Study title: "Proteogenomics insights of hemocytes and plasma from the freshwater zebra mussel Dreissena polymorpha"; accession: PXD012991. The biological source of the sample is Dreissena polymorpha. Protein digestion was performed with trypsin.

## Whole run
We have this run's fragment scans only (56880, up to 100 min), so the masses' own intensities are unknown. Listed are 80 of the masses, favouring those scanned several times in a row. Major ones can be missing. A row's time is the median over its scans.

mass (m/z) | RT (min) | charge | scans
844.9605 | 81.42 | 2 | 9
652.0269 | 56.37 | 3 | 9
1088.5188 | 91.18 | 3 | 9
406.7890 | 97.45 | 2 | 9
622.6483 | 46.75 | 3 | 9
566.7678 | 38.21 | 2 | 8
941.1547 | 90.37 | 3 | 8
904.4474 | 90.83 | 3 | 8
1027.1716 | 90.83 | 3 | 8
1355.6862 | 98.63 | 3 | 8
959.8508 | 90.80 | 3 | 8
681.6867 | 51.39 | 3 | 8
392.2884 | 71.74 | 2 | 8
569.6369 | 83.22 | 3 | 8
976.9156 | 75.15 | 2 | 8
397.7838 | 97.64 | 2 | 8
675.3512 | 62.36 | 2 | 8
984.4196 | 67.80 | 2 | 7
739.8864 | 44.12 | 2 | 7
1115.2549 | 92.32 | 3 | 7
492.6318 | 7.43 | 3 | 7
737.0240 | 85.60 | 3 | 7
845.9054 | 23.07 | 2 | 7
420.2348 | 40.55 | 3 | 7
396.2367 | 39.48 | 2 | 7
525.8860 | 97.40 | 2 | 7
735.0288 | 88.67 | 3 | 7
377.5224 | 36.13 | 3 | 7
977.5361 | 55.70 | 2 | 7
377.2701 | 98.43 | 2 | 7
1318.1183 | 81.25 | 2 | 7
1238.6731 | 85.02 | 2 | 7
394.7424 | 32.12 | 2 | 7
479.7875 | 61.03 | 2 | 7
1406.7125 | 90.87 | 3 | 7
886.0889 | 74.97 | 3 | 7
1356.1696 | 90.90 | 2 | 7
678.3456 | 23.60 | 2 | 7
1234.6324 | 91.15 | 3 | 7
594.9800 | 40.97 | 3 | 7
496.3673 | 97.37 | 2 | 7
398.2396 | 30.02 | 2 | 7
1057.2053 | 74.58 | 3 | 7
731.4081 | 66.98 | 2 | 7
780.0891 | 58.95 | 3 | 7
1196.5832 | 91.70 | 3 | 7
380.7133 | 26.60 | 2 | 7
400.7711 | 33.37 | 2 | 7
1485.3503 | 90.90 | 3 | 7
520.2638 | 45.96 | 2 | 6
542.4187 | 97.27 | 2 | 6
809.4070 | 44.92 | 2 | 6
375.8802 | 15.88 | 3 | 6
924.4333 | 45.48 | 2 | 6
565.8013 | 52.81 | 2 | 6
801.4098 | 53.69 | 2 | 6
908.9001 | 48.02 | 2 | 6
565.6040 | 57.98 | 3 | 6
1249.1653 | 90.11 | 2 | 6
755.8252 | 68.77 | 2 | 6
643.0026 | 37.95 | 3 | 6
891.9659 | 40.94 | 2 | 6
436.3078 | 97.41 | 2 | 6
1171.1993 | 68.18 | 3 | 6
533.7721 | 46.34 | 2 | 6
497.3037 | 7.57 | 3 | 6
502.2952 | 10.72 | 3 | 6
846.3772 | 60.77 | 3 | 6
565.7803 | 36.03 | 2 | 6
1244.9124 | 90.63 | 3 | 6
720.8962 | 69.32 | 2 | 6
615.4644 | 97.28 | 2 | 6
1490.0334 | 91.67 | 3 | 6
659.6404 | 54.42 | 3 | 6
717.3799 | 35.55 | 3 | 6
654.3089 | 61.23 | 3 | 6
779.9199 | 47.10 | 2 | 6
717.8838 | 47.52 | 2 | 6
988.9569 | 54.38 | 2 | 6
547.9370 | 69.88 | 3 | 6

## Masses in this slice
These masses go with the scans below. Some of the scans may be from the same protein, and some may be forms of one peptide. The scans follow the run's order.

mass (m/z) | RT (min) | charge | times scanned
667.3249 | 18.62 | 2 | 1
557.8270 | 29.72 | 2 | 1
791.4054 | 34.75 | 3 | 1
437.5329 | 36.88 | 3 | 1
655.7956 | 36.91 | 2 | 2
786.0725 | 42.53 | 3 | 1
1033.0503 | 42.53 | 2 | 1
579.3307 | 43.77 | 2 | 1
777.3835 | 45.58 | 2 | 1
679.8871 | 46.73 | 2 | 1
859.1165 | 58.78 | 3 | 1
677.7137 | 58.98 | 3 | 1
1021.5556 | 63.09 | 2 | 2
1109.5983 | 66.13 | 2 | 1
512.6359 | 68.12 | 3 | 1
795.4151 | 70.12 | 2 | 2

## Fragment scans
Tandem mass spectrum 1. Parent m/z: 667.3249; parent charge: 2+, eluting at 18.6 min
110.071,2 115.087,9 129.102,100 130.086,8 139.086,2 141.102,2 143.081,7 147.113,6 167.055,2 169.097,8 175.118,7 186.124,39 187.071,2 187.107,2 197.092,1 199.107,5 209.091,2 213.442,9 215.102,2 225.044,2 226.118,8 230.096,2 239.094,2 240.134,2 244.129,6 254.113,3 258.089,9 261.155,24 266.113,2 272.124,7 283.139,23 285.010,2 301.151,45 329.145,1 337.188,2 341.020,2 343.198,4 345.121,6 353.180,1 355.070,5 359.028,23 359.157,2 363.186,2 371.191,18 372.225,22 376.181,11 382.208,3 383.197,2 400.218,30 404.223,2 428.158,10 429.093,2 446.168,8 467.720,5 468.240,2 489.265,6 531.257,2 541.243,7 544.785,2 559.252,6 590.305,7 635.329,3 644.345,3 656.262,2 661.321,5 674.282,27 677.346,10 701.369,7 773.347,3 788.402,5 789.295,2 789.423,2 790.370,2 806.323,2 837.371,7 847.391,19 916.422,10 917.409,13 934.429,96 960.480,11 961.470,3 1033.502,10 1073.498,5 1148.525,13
Assigned peaks:
* 147.113 = y1 +K
* 261.155 = y2 +N
* 376.181 = y3 +D
* 489.265 = y4 +I
* 677.346 = y6 +ST
* 837.371 = y7 +C(+57.02)
* 934.429 = y8 +P
* 467.720 = y8++
* 1033.502 = y9 +V
* 1148.525 = y10 +D
* 186.124 = b2 +GK
* 301.151 = b3 +D
* 400.218 = b4 +V
* 1073.498 = b10
* 129.102 = y1-H2O
* 130.086 = y1-NH3
* 244.129 = y2-NH3
* 359.157 = y3-NH3
* 916.422 = y8-H2O
* 917.409 = y8-NH3
* 169.097 = b2-NH3
* 283.139 = b3-H2O
* 382.208 = b4-H2O
* 372.225 = a4
* 187.107 = int. DV-CO
* 215.102 = int. DV
* 230.096 = int. PC(+57.02)-CO
* 258.089 = int. PC(+57.02)
* 343.198 = int. KDV
* 345.121 = int. PC(+57.02)S
* 446.168 = int. PC(+57.02)ST
* 559.252 = int. PC(+57.02)STI
* 674.282 = int. PC(+57.02)STID
Hits:
#1 GKDVPC(+57.02)STIDNK: 99%
Protein: Uncharacterized protein (DPMN_118122, A0A9D4JN80)

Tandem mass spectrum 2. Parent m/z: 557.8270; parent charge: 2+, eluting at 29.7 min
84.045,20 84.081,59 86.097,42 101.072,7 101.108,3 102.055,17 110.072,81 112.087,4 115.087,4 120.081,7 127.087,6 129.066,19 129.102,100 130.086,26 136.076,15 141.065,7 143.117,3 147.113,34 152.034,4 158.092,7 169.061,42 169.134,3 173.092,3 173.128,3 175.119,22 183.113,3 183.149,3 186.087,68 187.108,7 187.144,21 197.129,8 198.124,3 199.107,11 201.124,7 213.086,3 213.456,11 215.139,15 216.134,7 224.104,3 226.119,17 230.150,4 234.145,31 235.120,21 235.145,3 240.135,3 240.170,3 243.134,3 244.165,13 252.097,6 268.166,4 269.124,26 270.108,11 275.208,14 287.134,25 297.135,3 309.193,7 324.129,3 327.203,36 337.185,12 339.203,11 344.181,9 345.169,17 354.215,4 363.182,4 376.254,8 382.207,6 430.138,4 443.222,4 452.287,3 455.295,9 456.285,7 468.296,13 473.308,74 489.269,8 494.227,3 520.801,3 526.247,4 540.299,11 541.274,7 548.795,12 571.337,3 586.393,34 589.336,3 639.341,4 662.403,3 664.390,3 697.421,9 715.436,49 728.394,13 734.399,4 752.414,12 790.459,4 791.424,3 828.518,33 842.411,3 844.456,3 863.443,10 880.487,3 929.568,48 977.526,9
Assigned peaks:
* 147.113 = y1 +K
* 275.208 = y2 +K
* 376.254 = y3 +T
* 473.308 = y4 +P
* 586.393 = y5 +L
* 715.436 = y6 +E
* 828.518 = y7 +I
* 929.568 = y8 +T
* 186.087 = b2 +GQ
* 287.134 = b3 +T
* 129.102 = y1-H2O
* 130.086 = y1-NH3
* 455.295 = y4-H2O
* 456.285 = y4-NH3
* 697.421 = y6-H2O
* 520.801 = y9-NH3++
* 169.061 = b2-NH3
* 269.124 = b3-H2O
* 270.108 = b3-NH3
* 382.207 = b4-H2O
* 158.092 = a2
* 187.144 = int. TI-CO
* 197.129 = int. TI-H2O
* 199.107 = int. PT
* 215.139 = int. TI
* 230.150 = int. TK
* 243.134 = int. IE
* 309.193 = int. PTK-H2O
* 327.203 = int. PTK
* 344.181 = int. TIE
* 84.045 = imm. E-H2O
* 84.081 = imm. K-NH3
* 86.097 = imm. L/I
* 101.072 = imm. Q
* 101.108 = imm. K
* 102.055 = imm. E
Hits:
#1 GQTIELPTKK: 99%
Protein: Uncharacterized protein (DPMN_118122, A0A9D4JN80)

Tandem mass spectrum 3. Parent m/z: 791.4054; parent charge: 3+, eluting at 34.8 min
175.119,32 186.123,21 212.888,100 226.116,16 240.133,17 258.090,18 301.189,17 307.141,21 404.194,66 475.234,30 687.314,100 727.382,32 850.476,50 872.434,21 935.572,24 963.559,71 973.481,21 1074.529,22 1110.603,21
Assigned peaks:
* 307.141 = y2 +C(+57.02)K
* 404.194 = y3 +P
* 475.234 = y4 +A
* 687.314 = y6 +PD
* 872.434 = y8 +GK
* 973.481 = y9 +T
* 1074.529 = y10 +T
* 850.476 = b8
* 963.559 = b9 +I
* 1110.603 = b10 +M(+15.99)
* 935.572 = a9
* 186.123 = int. GK
* 258.090 = int. PC(+57.02)
Hits:
#1 VGEPRPITIM(+15.99)TSTTGKPDAPC(+57.02)K: 90%
Protein: Uncharacterized protein (DPMN_118122, A0A9D4JN80)

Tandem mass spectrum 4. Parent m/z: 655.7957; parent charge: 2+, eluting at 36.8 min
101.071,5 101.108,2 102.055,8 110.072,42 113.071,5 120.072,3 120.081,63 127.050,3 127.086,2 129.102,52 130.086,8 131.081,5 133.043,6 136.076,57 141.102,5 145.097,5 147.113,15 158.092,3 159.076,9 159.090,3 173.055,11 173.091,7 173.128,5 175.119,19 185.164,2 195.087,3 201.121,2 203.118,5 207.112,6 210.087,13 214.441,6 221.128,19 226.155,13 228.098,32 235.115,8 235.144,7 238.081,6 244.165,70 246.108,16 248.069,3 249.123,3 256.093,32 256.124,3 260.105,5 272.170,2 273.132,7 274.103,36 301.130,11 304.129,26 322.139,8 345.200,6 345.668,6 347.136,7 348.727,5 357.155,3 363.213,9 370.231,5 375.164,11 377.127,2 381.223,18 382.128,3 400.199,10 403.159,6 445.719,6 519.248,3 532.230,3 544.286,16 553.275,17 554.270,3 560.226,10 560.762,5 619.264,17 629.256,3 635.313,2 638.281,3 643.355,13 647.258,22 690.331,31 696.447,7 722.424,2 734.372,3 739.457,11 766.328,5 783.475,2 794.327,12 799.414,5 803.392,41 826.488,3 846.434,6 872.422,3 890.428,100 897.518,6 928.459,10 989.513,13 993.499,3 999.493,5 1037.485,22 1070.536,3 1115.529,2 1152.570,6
Assigned peaks:
* 147.113 = y1 +K
* 244.165 = y2 +P
* 381.223 = y3 +H
* 544.286 = y4 +Y
* 643.355 = y5 +V
* 803.392 = y6 +C(+57.02)
* 1037.485 = y8 +FS
* 519.248 = y8++
* 173.055 = b2 +DG
* 274.103 = b3 +T
* 129.102 = y1-H2O
* 130.086 = y1-NH3
* 226.155 = y2-H2O
* 363.213 = y3-H2O
* 560.762 = y9-H2O++
* 256.093 = b3-H2O
* 403.159 = b4-H2O
* 246.108 = a3
* 221.128 = int. TF-CO
* 248.069 = int. SC(+57.02)
* 249.123 = int. TF
* 260.105 = int. C(+57.02)V
* 273.132 = int. YH-CO
* 301.130 = int. YH
* 347.136 = int. SC(+57.02)V
* 400.199 = int. VYH
* 560.226 = int. C(+57.02)VYH
* 101.108 = imm. K
* 110.072 = imm. H
* 120.081 = imm. F
* 133.043 = imm. C(cam)
* 136.076 = imm. Y
Hits:
#1 DGTFSC(+57.02)VYHPK: 99%
Protein: Uncharacterized protein (DPMN_118122, A0A9D4JN80)
Probably mixed in: GTYVSIHSSGFR (2+), giving b2 159.076, y1 175.119, b3 322.139, y5 553.275, y6 690.331, y9 989.513

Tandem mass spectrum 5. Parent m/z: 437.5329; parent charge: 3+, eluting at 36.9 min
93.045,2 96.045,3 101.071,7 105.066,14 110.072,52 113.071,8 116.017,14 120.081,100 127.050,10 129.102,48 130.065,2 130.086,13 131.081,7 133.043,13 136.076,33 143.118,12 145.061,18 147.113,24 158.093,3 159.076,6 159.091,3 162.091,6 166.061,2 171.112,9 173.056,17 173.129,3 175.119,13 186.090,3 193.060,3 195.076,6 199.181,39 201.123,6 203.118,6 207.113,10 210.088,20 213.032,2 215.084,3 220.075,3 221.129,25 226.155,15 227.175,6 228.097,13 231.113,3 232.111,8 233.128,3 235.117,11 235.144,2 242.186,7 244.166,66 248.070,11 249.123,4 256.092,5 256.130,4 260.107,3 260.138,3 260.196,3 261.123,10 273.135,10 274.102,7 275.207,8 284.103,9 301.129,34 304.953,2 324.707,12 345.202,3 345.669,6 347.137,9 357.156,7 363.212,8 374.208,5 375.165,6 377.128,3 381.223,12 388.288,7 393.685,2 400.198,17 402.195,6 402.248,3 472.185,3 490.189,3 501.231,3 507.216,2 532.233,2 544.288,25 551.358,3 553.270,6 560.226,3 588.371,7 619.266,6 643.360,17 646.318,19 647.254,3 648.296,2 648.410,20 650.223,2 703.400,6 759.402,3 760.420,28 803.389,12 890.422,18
Same neutral mass as scan 4, at another charge and at about the same time. Shared peaks include scan 4's b2, b3, y1, y2, y3, y4, y5 and y6.
Assigned peaks:
* 147.113 = y1 +K
* 244.166 = y2 +P
* 381.223 = y3 +H
* 544.288 = y4 +Y
* 643.360 = y5 +V
* 803.389 = y6 +C(+57.02)
* 402.195 = y6++
* 890.422 = y7 +S
* 173.056 = b2 +DG
* 274.102 = b3 +T
* 129.102 = y1-H2O
* 130.086 = y1-NH3
* 226.155 = y2-H2O
* 363.212 = y3-H2O
* 393.685 = y6-NH3++
* 256.092 = b3-H2O
* 490.189 = b5-H2O
* 650.223 = b6-H2O
* 145.061 = a2
* 347.137 = int. SC(+57.02)V
* 400.198 = int. VYH
* 560.226 = int. C(+57.02)VYH
* 110.072 = imm. H
* 120.081 = imm. F
* 133.043 = imm. C(cam)
* 136.076 = imm. Y
Hits:
#1 DGTFSC(+57.02)VYHPK: 99%
Protein: Uncharacterized protein (DPMN_118122, A0A9D4JN80)

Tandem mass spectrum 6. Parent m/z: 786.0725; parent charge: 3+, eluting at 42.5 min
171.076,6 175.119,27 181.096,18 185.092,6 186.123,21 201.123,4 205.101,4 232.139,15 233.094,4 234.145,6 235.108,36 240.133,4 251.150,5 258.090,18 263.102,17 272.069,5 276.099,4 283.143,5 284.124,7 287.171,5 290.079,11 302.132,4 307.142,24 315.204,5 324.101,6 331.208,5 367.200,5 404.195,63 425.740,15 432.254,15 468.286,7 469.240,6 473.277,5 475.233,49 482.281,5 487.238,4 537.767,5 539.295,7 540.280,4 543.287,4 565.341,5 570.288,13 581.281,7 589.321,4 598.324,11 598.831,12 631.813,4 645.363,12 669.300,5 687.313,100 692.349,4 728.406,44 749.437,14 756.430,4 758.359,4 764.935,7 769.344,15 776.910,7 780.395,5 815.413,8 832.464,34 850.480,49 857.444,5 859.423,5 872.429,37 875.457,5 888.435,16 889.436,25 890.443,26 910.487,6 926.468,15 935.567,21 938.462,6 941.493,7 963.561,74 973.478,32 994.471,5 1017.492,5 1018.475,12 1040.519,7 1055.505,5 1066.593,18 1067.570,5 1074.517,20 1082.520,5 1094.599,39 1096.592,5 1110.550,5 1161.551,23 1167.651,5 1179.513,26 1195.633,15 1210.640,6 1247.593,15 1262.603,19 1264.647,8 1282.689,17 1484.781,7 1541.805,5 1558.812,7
Relative to scan 3, the neutral mass is about 16.00 Da lighter. Shared peaks include scan 3's b9, y2, y3, y4, y6, y8, y9 and y10. Moved by the same mass: scan 3's b10 to 1094.599.
Assigned peaks:
* 307.142 = y2 +C(+57.02)K
* 404.195 = y3 +P
* 475.233 = y4 +A
* 687.313 = y6 +PD
* 815.413 = y7 +K
* 872.429 = y8 +G
* 973.478 = y9 +T
* 487.238 = y9++
* 1074.517 = y10 +T
* 537.767 = y10++
* 1161.551 = y11 +S
* 581.281 = y11++
* 1262.603 = y12 +T
* 631.813 = y12++
* 539.295 = b5
* 749.437 = b7 +PI
* 850.480 = b8 +T
* 425.740 = b8++
* 963.561 = b9 +I
* 482.281 = b9++
* 1094.599 = b10 +M
* 1195.633 = b11 +T
* 598.324 = b11++
* 1282.689 = b12 +S
* 1484.781 = b14 +TT
* 1541.805 = b15 +G
* 941.493 = b18++ +KPD
* 669.300 = y6-H2O
* 832.464 = b8-H2O
* 473.277 = b9-H2O++
* 589.321 = b11-H2O++
* 1264.647 = b12-H2O
* 875.457 = b17-NH3++
* 935.567 = a9
* 1167.651 = a11
* 780.395 = p-NH3+++
* 186.123 = int. GK
* 205.101 = int. MT-CO
* 233.094 = int. MT
* 258.090 = int. PC(+57.02)
* 284.124 = int. GEP
* 287.171 = int. TGK
* 565.341 = int. PRPIT
* 598.831 = b11++ isotope
Hits:
#1 VGEPRPITIMTSTTGKPDAPC(+57.02)K: 99%
Protein: Uncharacterized protein (DPMN_118122, A0A9D4JN80)

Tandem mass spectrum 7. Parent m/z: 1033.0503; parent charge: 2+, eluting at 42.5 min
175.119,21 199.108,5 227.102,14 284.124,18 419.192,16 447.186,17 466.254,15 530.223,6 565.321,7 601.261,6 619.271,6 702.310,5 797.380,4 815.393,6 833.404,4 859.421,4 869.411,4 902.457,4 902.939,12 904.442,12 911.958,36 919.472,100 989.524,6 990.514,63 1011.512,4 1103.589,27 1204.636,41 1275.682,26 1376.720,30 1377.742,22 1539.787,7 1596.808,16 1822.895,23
Assigned peaks:
* 175.119 = y1 +R
* 466.254 = y4 +GPH
* 565.321 = y5 +V
* 919.472 = y8 +PQE
* 990.514 = y9 +A
* 1103.589 = y10 +L
* 1204.636 = y11 +T
* 1275.682 = y12 +A
* 1376.720 = y13 +T
* 1539.787 = y14 +Y
* 1596.808 = y15 +G
* 1822.895 = y17 +PE
* 911.958 = y17++
* 902.457 = y8-NH3
* 902.939 = y17-H2O++
* 199.108 = int. PE-CO
* 227.102 = int. PE
* 284.124 = int. PEG
* 447.186 = int. PEGY
* 619.271 = int. PEGYTA
Hits:
#1 KIPEGYTATLAPQEVGPHR as its M+1 isotope: 99%
Protein: Uncharacterized protein (DPMN_118122, A0A9D4JN80)

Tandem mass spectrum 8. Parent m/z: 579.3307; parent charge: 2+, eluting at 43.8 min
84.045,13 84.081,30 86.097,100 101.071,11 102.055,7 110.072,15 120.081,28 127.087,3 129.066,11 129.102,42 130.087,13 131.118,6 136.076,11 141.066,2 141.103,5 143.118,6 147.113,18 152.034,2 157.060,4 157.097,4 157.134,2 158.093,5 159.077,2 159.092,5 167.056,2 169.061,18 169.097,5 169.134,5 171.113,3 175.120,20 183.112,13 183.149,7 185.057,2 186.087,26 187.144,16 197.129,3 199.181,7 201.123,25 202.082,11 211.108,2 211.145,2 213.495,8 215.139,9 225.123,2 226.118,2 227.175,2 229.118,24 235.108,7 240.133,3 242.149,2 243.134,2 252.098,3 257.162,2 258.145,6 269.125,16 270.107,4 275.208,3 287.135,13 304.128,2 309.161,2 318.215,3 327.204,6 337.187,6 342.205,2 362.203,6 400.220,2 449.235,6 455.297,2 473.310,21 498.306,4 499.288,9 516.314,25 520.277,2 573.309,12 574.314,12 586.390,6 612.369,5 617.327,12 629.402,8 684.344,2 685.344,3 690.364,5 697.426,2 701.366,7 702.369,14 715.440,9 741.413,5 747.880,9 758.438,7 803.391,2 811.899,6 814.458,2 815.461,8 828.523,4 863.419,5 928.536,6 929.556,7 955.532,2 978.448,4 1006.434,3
Compared with scan 2, the neutral mass is about 43.01 Da heavier. The peaks in common include scan 2's b2, b3 and y1. Moved by the same mass: scan 2's y2 to 318.215, y4 to 516.314, y5 to 629.402, y6 to 758.438.
Assigned peaks:
* 147.113 = y1 +K
* 318.215 = y2 +K(+43.01)
* 516.314 = y4 +PT
* 629.402 = y5 +L
* 758.438 = y6 +E
* 186.087 = b2 +GQ
* 287.135 = b3 +T
* 400.220 = b4 +I
* 129.102 = y1-H2O
* 130.087 = y1-NH3
* 498.306 = y4-H2O
* 499.288 = y4-NH3
* 612.369 = y5-NH3
* 741.413 = y6-NH3
* 955.532 = y8-NH3
* 169.061 = b2-NH3
* 269.125 = b3-H2O
* 270.107 = b3-NH3
* 158.093 = a2
* 84.045 = imm. E-H2O
* 84.081 = imm. K-NH3
* 86.097 = imm. L/I
* 101.071 = imm. Q
* 102.055 = imm. E
Hits:
#1 GQTIELPTK(+43.01)K: 85%
#2 other: 15%
Protein: Uncharacterized protein (DPMN_118122, A0A9D4JN80)

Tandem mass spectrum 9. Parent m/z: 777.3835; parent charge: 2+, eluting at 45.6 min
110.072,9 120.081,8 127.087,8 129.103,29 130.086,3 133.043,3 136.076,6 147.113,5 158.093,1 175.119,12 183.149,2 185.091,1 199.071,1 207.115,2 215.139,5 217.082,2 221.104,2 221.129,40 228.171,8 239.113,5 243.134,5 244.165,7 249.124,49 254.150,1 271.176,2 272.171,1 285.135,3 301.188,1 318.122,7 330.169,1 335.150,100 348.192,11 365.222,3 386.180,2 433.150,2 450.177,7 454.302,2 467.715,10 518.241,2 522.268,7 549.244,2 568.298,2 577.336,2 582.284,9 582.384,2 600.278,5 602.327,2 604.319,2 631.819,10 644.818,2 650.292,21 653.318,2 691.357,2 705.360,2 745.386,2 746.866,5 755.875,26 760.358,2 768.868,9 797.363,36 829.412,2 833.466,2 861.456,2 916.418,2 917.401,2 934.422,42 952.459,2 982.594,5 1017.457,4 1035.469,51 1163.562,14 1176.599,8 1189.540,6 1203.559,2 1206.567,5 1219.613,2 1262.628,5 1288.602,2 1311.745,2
Assigned peaks:
* 175.119 = y1 +R
* 335.150 = y2 +C(+57.02)
* 450.177 = y3 +D
* 549.244 = y4 +V
* 650.292 = y5 +T
* 797.363 = y6 +F
* 934.422 = y7 +H
* 467.715 = y7++
* 1035.469 = y8 +T
* 518.241 = y8++
* 1206.567 = y9 +K(+43.01)
* 653.318 = y10++ +V
* 249.124 = b2 +TF
* 348.192 = b3 +V
* 1219.613 = b10
* 158.093 = y1-NH3
* 318.122 = y2-NH3
* 433.150 = y3-NH3
* 916.418 = y7-H2O
* 917.401 = y7-NH3
* 1017.457 = y8-H2O
* 1189.540 = y9-NH3
* 1288.602 = y10-NH3
* 602.327 = b5-H2O
* 221.129 = a2
* 768.868 = p-NH3++
* 221.104 = int. TH-H2O
* 239.113 = int. TH
* 271.176 = int. VK(+43.01)
* 285.135 = int. HF
* 386.180 = int. THF
* 110.072 = imm. H
* 120.081 = imm. F
* 133.043 = imm. C(cam)
Hits:
#1 TFVK(+43.01)THFTVDC(+57.02)R: 85%
#2 other: 15%
Protein: Uncharacterized protein (DPMN_118122, A0A9D4JN80)

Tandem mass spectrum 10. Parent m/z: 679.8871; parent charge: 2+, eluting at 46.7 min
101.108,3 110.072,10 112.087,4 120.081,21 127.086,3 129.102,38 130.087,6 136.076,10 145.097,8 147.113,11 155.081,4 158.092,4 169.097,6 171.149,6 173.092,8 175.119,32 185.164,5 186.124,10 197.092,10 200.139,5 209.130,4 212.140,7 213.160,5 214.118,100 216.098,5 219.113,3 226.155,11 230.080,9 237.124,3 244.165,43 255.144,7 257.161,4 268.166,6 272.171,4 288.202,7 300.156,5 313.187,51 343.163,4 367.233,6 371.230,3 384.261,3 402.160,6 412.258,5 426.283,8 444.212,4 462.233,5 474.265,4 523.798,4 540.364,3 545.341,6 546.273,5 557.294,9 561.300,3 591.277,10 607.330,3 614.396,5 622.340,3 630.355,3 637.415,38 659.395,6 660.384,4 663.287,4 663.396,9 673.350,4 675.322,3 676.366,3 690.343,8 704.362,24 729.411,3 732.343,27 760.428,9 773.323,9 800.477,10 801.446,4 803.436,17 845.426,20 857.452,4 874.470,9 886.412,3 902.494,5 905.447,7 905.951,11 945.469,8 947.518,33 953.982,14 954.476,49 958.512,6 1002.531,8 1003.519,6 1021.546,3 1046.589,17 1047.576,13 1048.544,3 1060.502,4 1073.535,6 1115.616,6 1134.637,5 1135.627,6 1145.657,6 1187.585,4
Assigned peaks:
* 147.113 = y1 +K
* 244.165 = y2 +P
* 614.396 = y5 +KEI
* 729.411 = y6 +D
* 947.518 = y8 +FA
* 474.265 = y8++
* 1046.589 = y9 +V
* 523.798 = y9++
* 1145.657 = y10 +V
* 214.118 = b2 +VN
* 313.187 = b3 +V
* 412.258 = b4 +V
* 630.355 = b6 +FA
* 1002.531 = b9 +DKE
* 1115.616 = b10 +I
* 129.102 = y1-H2O
* 130.087 = y1-NH3
* 197.092 = b2-NH3
* 186.124 = a2
* 384.261 = a4
* 371.230 = int. KEI
* 444.212 = int. ADKE
* 462.233 = int. FADK
* 101.108 = imm. K
* 120.081 = imm. F
Hits:
#1 VNVVFADKEIPK: 99%
Protein: Uncharacterized protein (DPMN_118122, A0A9D4JN80)
Probably mixed in: KPGMTRDDLFNTNASIVR (3+), giving y1 175.119, b2 226.155, y5 545.341, y7 760.428, y8 874.470, y9 1021.546

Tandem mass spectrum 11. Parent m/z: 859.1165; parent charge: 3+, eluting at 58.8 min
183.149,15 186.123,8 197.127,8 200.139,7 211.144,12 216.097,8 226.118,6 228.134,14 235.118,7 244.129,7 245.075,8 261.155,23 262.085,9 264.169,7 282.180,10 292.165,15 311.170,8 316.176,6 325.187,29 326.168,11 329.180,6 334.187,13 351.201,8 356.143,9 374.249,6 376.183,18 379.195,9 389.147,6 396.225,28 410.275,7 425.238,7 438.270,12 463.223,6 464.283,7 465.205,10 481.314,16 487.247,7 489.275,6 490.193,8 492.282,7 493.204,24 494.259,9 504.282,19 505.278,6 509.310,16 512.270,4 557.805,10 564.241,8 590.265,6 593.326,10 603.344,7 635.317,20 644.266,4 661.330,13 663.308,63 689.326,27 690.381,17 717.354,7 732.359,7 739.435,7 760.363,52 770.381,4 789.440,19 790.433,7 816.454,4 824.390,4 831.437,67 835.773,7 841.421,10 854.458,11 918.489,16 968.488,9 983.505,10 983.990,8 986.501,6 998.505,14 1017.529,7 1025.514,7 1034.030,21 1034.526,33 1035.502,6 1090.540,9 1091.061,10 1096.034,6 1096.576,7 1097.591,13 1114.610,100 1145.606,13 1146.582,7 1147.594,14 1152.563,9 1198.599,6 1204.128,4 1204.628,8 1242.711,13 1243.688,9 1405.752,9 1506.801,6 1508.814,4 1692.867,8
Assigned peaks:
* 261.155 = y2 +NK
* 376.183 = y3 +D
* 504.282 = y4 +K
* 603.344 = y5 +V
* 690.381 = y6 +S
* 789.440 = y7 +V
* 918.489 = y8 +E
* 1114.610 = y10 +PV
* 557.805 = y10++
* 1242.711 = y11 +K
* 1405.752 = y12 +Y
* 1506.801 = y13 +T
* 1692.867 = y15 +DA
* 983.505 = y17++ +C(+57.02)I
* 1034.030 = y18++ +T
* 1147.594 = y20++ +NI
* 1204.128 = y21++ +L
* 282.180 = b3 +APL
* 396.225 = b4 +N
* 509.310 = b5 +I
* 770.381 = b7 +TC(+57.02)
* 998.505 = b9 +ID
* 244.129 = y2-NH3
* 487.247 = y4-NH3
* 1097.591 = y10-NH3
* 1025.514 = y18-NH3++
* 264.169 = b3-H2O
* 379.195 = b4-NH3
* 492.282 = b5-NH3
* 593.326 = b6-NH3
* 1152.563 = b11-H2O
* 481.314 = a5
* 325.187 = int. PLN
* 389.147 = int. C(+57.02)ID
* 425.238 = int. PVEV
* 438.270 = int. PLNI
* 490.193 = int. TC(+57.02)ID
* 512.270 = int. PVEVS
* 1034.526 = y18++ isotope
* 1204.628 = y21++ isotope
Hits:
#1 APLNITC(+57.02)IDATYKPVEVSVKDNK: 99%
Protein: Uncharacterized protein (DPMN_118122, A0A9D4JN80)
Probably mixed in: ISQLEDELEDEQGSNADLVDKAR (3+), giving b3 329.180, y3 374.249, y4 489.275, y7 816.454

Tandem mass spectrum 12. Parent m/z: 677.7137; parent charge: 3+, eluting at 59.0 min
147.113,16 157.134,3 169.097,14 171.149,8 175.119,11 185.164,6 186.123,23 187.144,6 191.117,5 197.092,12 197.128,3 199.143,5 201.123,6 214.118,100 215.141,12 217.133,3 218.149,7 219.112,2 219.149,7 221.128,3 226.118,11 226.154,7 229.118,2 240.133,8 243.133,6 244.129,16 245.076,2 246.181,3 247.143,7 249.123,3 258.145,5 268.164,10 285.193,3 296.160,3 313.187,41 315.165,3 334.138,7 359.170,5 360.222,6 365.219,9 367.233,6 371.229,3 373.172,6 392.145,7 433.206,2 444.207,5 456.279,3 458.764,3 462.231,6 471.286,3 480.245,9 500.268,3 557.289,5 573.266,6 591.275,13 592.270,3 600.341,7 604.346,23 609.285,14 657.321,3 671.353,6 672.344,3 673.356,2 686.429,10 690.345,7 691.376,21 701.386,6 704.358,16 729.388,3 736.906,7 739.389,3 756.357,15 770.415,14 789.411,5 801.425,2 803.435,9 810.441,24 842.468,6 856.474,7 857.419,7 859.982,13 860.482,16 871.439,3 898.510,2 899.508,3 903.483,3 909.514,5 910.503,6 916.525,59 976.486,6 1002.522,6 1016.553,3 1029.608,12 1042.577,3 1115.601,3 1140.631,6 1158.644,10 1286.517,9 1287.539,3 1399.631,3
Compared with scan 10, the neutral mass is about 672.36 Da heavier. The peaks in common include that scan's b2, b3, b9, b10 and y1. Shifted by that mass, divided by the ion's charge: that scan's y2 to 916.525 (y8 here), y8++ to 810.441 (y14++ here), y9++ to 859.982 (y15++ here).
Assigned peaks:
* 147.113 = y1 +K
* 246.181 = y2 +V
* 360.222 = y3 +N
* 604.346 = y5 +PF
* 691.376 = y6 +S
* 916.525 = y8 +PK
* 458.764 = y8++
* 1029.608 = y9 +I
* 1158.644 = y10 +E
* 701.386 = y12++ +DK
* 736.906 = y13++ +A
* 810.441 = y14++ +F
* 859.982 = y15++ +V
* 909.514 = y16++ +V
* 214.118 = b2 +VN
* 313.187 = b3 +V
* 1002.522 = b9
* 1115.601 = b10 +I
* 673.356 = y6-H2O
* 898.510 = y8-H2O
* 899.508 = y8-NH3
* 1140.631 = y10-H2O
* 197.092 = b2-NH3
* 296.160 = b3-NH3
* 186.123 = a2
* 285.193 = a3
* 171.149 = int. VV-CO
* 191.117 = int. FA-CO
* 199.143 = int. VV
* 215.141 = int. EI-CO
* 219.112 = int. FA
* 219.149 = int. VF-CO
* 226.154 = int. PK
* 240.133 = int. KE-H2O
* 243.133 = int. EI
* 244.129 = int. DK
* 247.143 = int. VF
* 258.145 = int. KE
* 315.165 = int. ADK
* 334.138 = int. FAD
* 359.170 = int. PFN
* 371.229 = int. KEI
* 373.172 = int. DKE
* 433.206 = int. VFAD
* 444.207 = int. ADKE
* 462.231 = int. FADK
* 671.353 = int. PKSPFN
* 860.482 = y15++ isotope
Hits:
#1 VNVVFADKEIPKSPFNVK: 99%
Protein: Uncharacterized protein (DPMN_118122, A0A9D4JN80)

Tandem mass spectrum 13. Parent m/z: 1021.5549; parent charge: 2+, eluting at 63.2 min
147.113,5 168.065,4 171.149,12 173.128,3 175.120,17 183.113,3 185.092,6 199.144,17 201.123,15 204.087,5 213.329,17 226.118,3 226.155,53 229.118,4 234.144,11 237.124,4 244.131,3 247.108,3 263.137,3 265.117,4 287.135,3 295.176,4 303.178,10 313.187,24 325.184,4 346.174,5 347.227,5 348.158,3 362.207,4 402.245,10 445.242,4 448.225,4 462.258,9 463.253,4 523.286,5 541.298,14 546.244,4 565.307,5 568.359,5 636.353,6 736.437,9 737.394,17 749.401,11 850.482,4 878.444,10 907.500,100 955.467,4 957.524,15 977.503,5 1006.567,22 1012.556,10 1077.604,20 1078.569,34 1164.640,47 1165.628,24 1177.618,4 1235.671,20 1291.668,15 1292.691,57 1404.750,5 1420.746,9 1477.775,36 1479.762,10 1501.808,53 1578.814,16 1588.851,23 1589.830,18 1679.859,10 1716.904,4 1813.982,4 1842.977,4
Assigned peaks:
* 147.113 = y1 +K
* 234.144 = y2 +S
* 347.227 = y3 +L
* 462.258 = y4 +D
* 749.401 = y7 +SSI
* 878.444 = y8 +E
* 977.503 = y9 +V
* 1078.569 = y10 +T
* 1177.618 = y11 +V
* 1291.668 = y12 +N
* 1404.750 = y13 +I
* 1501.808 = y14 +P
* 1588.851 = y15 +S
* 1716.904 = y16 +K
* 1813.982 = y17 +P
* 907.500 = y17++
* 229.118 = b2 +EV
* 541.298 = b5 +PKS
* 1164.640 = b11
* 523.286 = b5-H2O
* 201.123 = a2
* 1012.556 = p-H2O++
* 185.092 = int. SP
* 226.155 = int. PK
* 295.176 = int. PKS-H2O
* 313.187 = int. PKS
* 325.184 = int. PIN
Hits:
#1 EVPKSPINVTVESSIDLSK: 99%
Protein: Uncharacterized protein (DPMN_118122, A0A9D4JN80)

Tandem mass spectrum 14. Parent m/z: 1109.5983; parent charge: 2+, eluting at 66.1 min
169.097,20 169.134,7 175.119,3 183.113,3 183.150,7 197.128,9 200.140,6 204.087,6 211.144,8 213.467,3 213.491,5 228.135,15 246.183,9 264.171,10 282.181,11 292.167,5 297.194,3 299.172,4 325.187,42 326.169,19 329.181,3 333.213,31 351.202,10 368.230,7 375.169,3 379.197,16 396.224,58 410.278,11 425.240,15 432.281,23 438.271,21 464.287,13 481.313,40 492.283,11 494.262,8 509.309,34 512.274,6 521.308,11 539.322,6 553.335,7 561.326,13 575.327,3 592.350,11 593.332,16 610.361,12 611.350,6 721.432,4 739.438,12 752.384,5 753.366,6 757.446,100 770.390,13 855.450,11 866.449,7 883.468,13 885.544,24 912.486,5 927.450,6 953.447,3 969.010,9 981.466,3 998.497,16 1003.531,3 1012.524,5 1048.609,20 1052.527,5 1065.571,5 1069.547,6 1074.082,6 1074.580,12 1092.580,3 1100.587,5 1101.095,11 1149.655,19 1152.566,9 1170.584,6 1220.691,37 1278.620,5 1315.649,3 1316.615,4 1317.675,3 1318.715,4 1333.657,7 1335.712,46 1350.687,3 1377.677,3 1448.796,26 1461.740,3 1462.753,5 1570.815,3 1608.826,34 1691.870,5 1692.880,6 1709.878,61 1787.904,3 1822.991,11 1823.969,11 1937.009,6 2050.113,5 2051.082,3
Compared with scan 11, the neutral mass is about 357.15 Da lighter. Shared peaks include that scan's b3, b4, b5, b7 and b9. Moved by the same mass: that scan's y10 to 757.446 (y7 here), y11 to 885.544 (y8 here), y12 to 1048.609 (y9 here), y13 to 1149.655 (y10 here), y15 to 1335.712 (y12 here).
Assigned peaks:
* 246.183 = y2 +VK
* 333.213 = y3 +S
* 432.281 = y4 +V
* 561.326 = y5 +E
* 757.446 = y7 +PV
* 885.544 = y8 +K
* 1048.609 = y9 +Y
* 1149.655 = y10 +T
* 575.327 = y10++
* 1220.691 = y11 +A
* 1335.712 = y12 +D
* 1448.796 = y13 +I
* 1608.826 = y14 +C(+57.02)
* 1709.878 = y15 +T
* 855.450 = y15++
* 1822.991 = y16 +I
* 1937.009 = y17 +N
* 969.010 = y17++
* 2050.113 = y18 +L
* 1074.082 = y19++ +P
* 169.097 = b2 +AP
* 282.181 = b3 +L
* 396.224 = b4 +N
* 509.309 = b5 +I
* 610.361 = b6 +T
* 770.390 = b7 +C(+57.02)
* 883.468 = b8 +I
* 998.497 = b9 +D
* 1069.547 = b10 +A
* 1170.584 = b11 +T
* 1333.657 = b12 +Y
* 1461.740 = b13 +K
* 739.438 = y7-H2O
* 1318.715 = y12-NH3
* 1691.870 = y15-H2O
* 1692.880 = y15-NH3
* 1065.571 = y19-NH3++
* 264.171 = b3-H2O
* 379.197 = b4-NH3
* 492.283 = b5-NH3
* 592.350 = b6-H2O
* 593.332 = b6-NH3
* 752.384 = b7-H2O
* 753.366 = b7-NH3
* 866.449 = b8-NH3
* 981.466 = b9-NH3
* 1052.527 = b10-NH3
* 1152.566 = b11-H2O
* 1315.649 = b12-H2O
* 1316.615 = b12-NH3
* 368.230 = a4
* 481.313 = a5
* 1100.587 = p-H2O++
* 1101.095 = p-NH3++
* 169.134 = int. PV-CO
* 183.150 = int. PL-CO
* 197.128 = int. PV
* 200.140 = int. LN-CO
* 211.144 = int. PL
* 228.135 = int. LN
* 292.167 = int. YK
* 325.187 = int. PLN
* 326.169 = int. PVE
* 329.181 = int. NIT
* 375.169 = int. ITC(+57.02)
* 425.240 = int. PVEV
* 438.271 = int. PLNI
* 512.274 = int. PVEVS
* 539.322 = int. PLNIT
* 1074.580 = y19++ isotope
Hits:
#1 APLNITC(+57.02)IDATYKPVEVSVK: 99%
Protein: Uncharacterized protein (DPMN_118122, A0A9D4JN80)

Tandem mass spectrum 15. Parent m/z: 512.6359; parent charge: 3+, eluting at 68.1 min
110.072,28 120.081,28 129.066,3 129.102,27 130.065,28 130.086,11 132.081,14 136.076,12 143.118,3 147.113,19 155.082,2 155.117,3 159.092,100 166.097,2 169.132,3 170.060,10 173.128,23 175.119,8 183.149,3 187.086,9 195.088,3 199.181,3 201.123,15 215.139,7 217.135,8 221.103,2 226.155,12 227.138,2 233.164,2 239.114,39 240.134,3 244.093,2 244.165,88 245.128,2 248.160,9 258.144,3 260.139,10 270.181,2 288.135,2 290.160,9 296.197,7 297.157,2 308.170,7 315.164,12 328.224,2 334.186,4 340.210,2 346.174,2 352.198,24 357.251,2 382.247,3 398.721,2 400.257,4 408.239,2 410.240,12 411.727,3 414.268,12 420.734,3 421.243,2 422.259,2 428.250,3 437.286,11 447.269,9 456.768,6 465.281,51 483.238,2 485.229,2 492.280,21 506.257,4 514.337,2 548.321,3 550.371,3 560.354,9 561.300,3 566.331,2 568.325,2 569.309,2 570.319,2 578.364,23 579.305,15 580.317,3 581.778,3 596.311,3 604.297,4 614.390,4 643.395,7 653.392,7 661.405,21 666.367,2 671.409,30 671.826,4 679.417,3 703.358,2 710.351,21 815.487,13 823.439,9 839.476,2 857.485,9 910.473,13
Assigned peaks:
* 147.113 = y1 +K
* 244.165 = y2 +P
* 357.251 = y3 +I
* 414.268 = y4 +G
* 614.390 = y6 +TV
* 671.409 = y7 +G
* 857.485 = y8 +W
* 239.114 = b2 +HT
* 352.198 = b3 +I
* 465.281 = b4 +I
* 578.364 = b5 +I
* 679.417 = b6 +T
* 340.210 = b6++
* 129.102 = y1-H2O
* 130.086 = y1-NH3
* 226.155 = y2-H2O
* 227.138 = y2-NH3
* 653.392 = y7-H2O
* 839.476 = y8-H2O
* 420.734 = y8-NH3++
* 221.103 = b2-H2O
* 334.186 = b3-H2O
* 447.269 = b4-H2O
* 560.354 = b5-H2O
* 661.405 = b6-H2O
* 437.286 = a4
* 550.371 = a5
* 173.128 = int. TV-CO
* 201.123 = int. TV
* 215.139 = int. TI
* 240.134 = int. GTV-H2O
* 258.144 = int. GTV
* 260.139 = int. TW-CO
* 270.181 = int. VGI
* 288.135 = int. TW
* 315.164 = int. GTVG
* 328.224 = int. TII
* 110.072 = imm. H
* 159.092 = imm. W
Hits:
#1 HTIIITWGTVGIPK: 99%
Protein: Uncharacterized protein (DPMN_118122, A0A9D4JN80)

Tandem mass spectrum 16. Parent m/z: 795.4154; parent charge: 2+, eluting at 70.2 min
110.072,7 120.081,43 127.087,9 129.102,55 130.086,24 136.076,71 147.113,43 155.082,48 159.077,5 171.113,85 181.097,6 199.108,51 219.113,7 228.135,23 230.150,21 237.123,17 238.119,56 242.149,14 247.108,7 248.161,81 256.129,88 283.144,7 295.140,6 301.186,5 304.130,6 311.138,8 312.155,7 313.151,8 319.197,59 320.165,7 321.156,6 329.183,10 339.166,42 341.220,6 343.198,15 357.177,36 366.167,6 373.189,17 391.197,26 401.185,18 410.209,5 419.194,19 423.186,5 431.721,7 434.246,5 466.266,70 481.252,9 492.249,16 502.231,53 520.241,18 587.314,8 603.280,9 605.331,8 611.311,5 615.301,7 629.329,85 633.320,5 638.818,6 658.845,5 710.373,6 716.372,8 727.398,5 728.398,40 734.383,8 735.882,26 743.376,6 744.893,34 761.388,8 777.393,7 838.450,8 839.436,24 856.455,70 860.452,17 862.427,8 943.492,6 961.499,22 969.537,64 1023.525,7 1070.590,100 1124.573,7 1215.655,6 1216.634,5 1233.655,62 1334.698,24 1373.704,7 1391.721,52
Assigned peaks:
* 147.113 = y1 +K
* 248.161 = y2 +T
* 319.197 = y3 +A
* 466.266 = y4 +F
* 629.329 = y5 +Y
* 728.398 = y6 +V
* 856.455 = y7 +Q
* 969.537 = y8 +I
* 1070.590 = y9 +T
* 1233.655 = y10 +Y
* 1334.698 = y11 +T
* 1391.721 = y12 +G
* 744.893 = y13++ +P
* 199.108 = b2 +TP
* 256.129 = b3 +G
* 357.177 = b4 +T
* 520.241 = b5 +Y
* 862.427 = b8 +TIQ
* 961.499 = b9 +V
* 1124.573 = b10 +Y
* 129.102 = y1-H2O
* 130.086 = y1-NH3
* 230.150 = y2-H2O
* 301.186 = y3-H2O
* 838.450 = y7-H2O
* 839.436 = y7-NH3
* 1216.634 = y10-NH3
* 658.845 = y11-H2O++
* 1373.704 = y12-H2O
* 735.882 = y13-H2O++
* 181.097 = b2-H2O
* 238.119 = b3-H2O
* 339.166 = b4-H2O
* 502.231 = b5-H2O
* 603.280 = b6-H2O
* 943.492 = b9-H2O
* 171.113 = a2
* 228.135 = a3
* 329.183 = a4
* 492.249 = a5
* 127.087 = int. PG-CO
* 155.082 = int. PG
* 159.077 = int. GT
* 219.113 = int. FA
* 242.149 = int. IQ
* 283.144 = int. YF-CO
* 311.138 = int. YF
* 341.220 = int. IQV
* 343.198 = int. TIQ
* 366.167 = int. TYT
* 391.197 = int. QVY
* 410.209 = int. VYF
* 419.194 = int. PGTY
* 423.186 = int. GTYT
* 633.320 = int. PGTYTI
* 120.081 = imm. F
* 136.076 = imm. Y
Hits:
#1 TPGTYTIQVYFATK: 99%
Protein: Uncharacterized protein (DPMN_118122, A0A9D4JN80)

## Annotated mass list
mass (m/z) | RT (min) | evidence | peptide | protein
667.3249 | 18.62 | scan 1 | GKDVPC(+57.02)STIDNK | Uncharacterized protein (A0A9D4JN80)
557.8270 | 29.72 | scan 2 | GQTIELPTKK | Uncharacterized protein (A0A9D4JN80)
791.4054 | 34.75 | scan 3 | VGEPRPITIM(+15.99)TSTTGKPDAPC(+57.02)K | Uncharacterized protein (A0A9D4JN80)
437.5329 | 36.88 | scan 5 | DGTFSC(+57.02)VYHPK | Uncharacterized protein (A0A9D4JN80)
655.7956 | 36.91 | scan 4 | DGTFSC(+57.02)VYHPK | Uncharacterized protein (A0A9D4JN80)
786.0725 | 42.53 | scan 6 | VGEPRPITIMTSTTGKPDAPC(+57.02)K | Uncharacterized protein (A0A9D4JN80)
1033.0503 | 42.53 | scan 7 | KIPEGYTATLAPQEVGPHR as its M+1 isotope | Uncharacterized protein (A0A9D4JN80)
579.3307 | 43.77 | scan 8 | GQTIELPTK(+43.01)K | Uncharacterized protein (A0A9D4JN80)
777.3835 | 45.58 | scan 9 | TFVK(+43.01)THFTVDC(+57.02)R | Uncharacterized protein (A0A9D4JN80)
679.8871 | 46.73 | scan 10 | VNVVFADKEIPK | Uncharacterized protein (A0A9D4JN80)
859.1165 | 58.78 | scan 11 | APLNITC(+57.02)IDATYKPVEVSVKDNK | Uncharacterized protein (A0A9D4JN80)
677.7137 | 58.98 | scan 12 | VNVVFADKEIPKSPFNVK | Uncharacterized protein (A0A9D4JN80)
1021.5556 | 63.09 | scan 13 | EVPKSPINVTVESSIDLSK | Uncharacterized protein (A0A9D4JN80)
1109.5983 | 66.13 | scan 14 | APLNITC(+57.02)IDATYKPVEVSVK | Uncharacterized protein (A0A9D4JN80)
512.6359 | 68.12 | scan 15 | HTIIITWGTVGIPK | Uncharacterized protein (A0A9D4JN80)
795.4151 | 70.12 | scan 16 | TPGTYTIQVYFATK | Uncharacterized protein (A0A9D4JN80)

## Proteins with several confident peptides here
- Scans 1, 2, 3, 4, 5, 6, 7, 8, 9, 10, 11, 12, 13, 14, 15 and 16: 13 peptides of Uncharacterized protein (DPMN_118122, A0A9D4JN80). These scans cover residues 480-513, 518-531, 560-571, 587-598, 610-642, 2174-2191, 2212-2233 and 2241-2268 of its 3838 residues.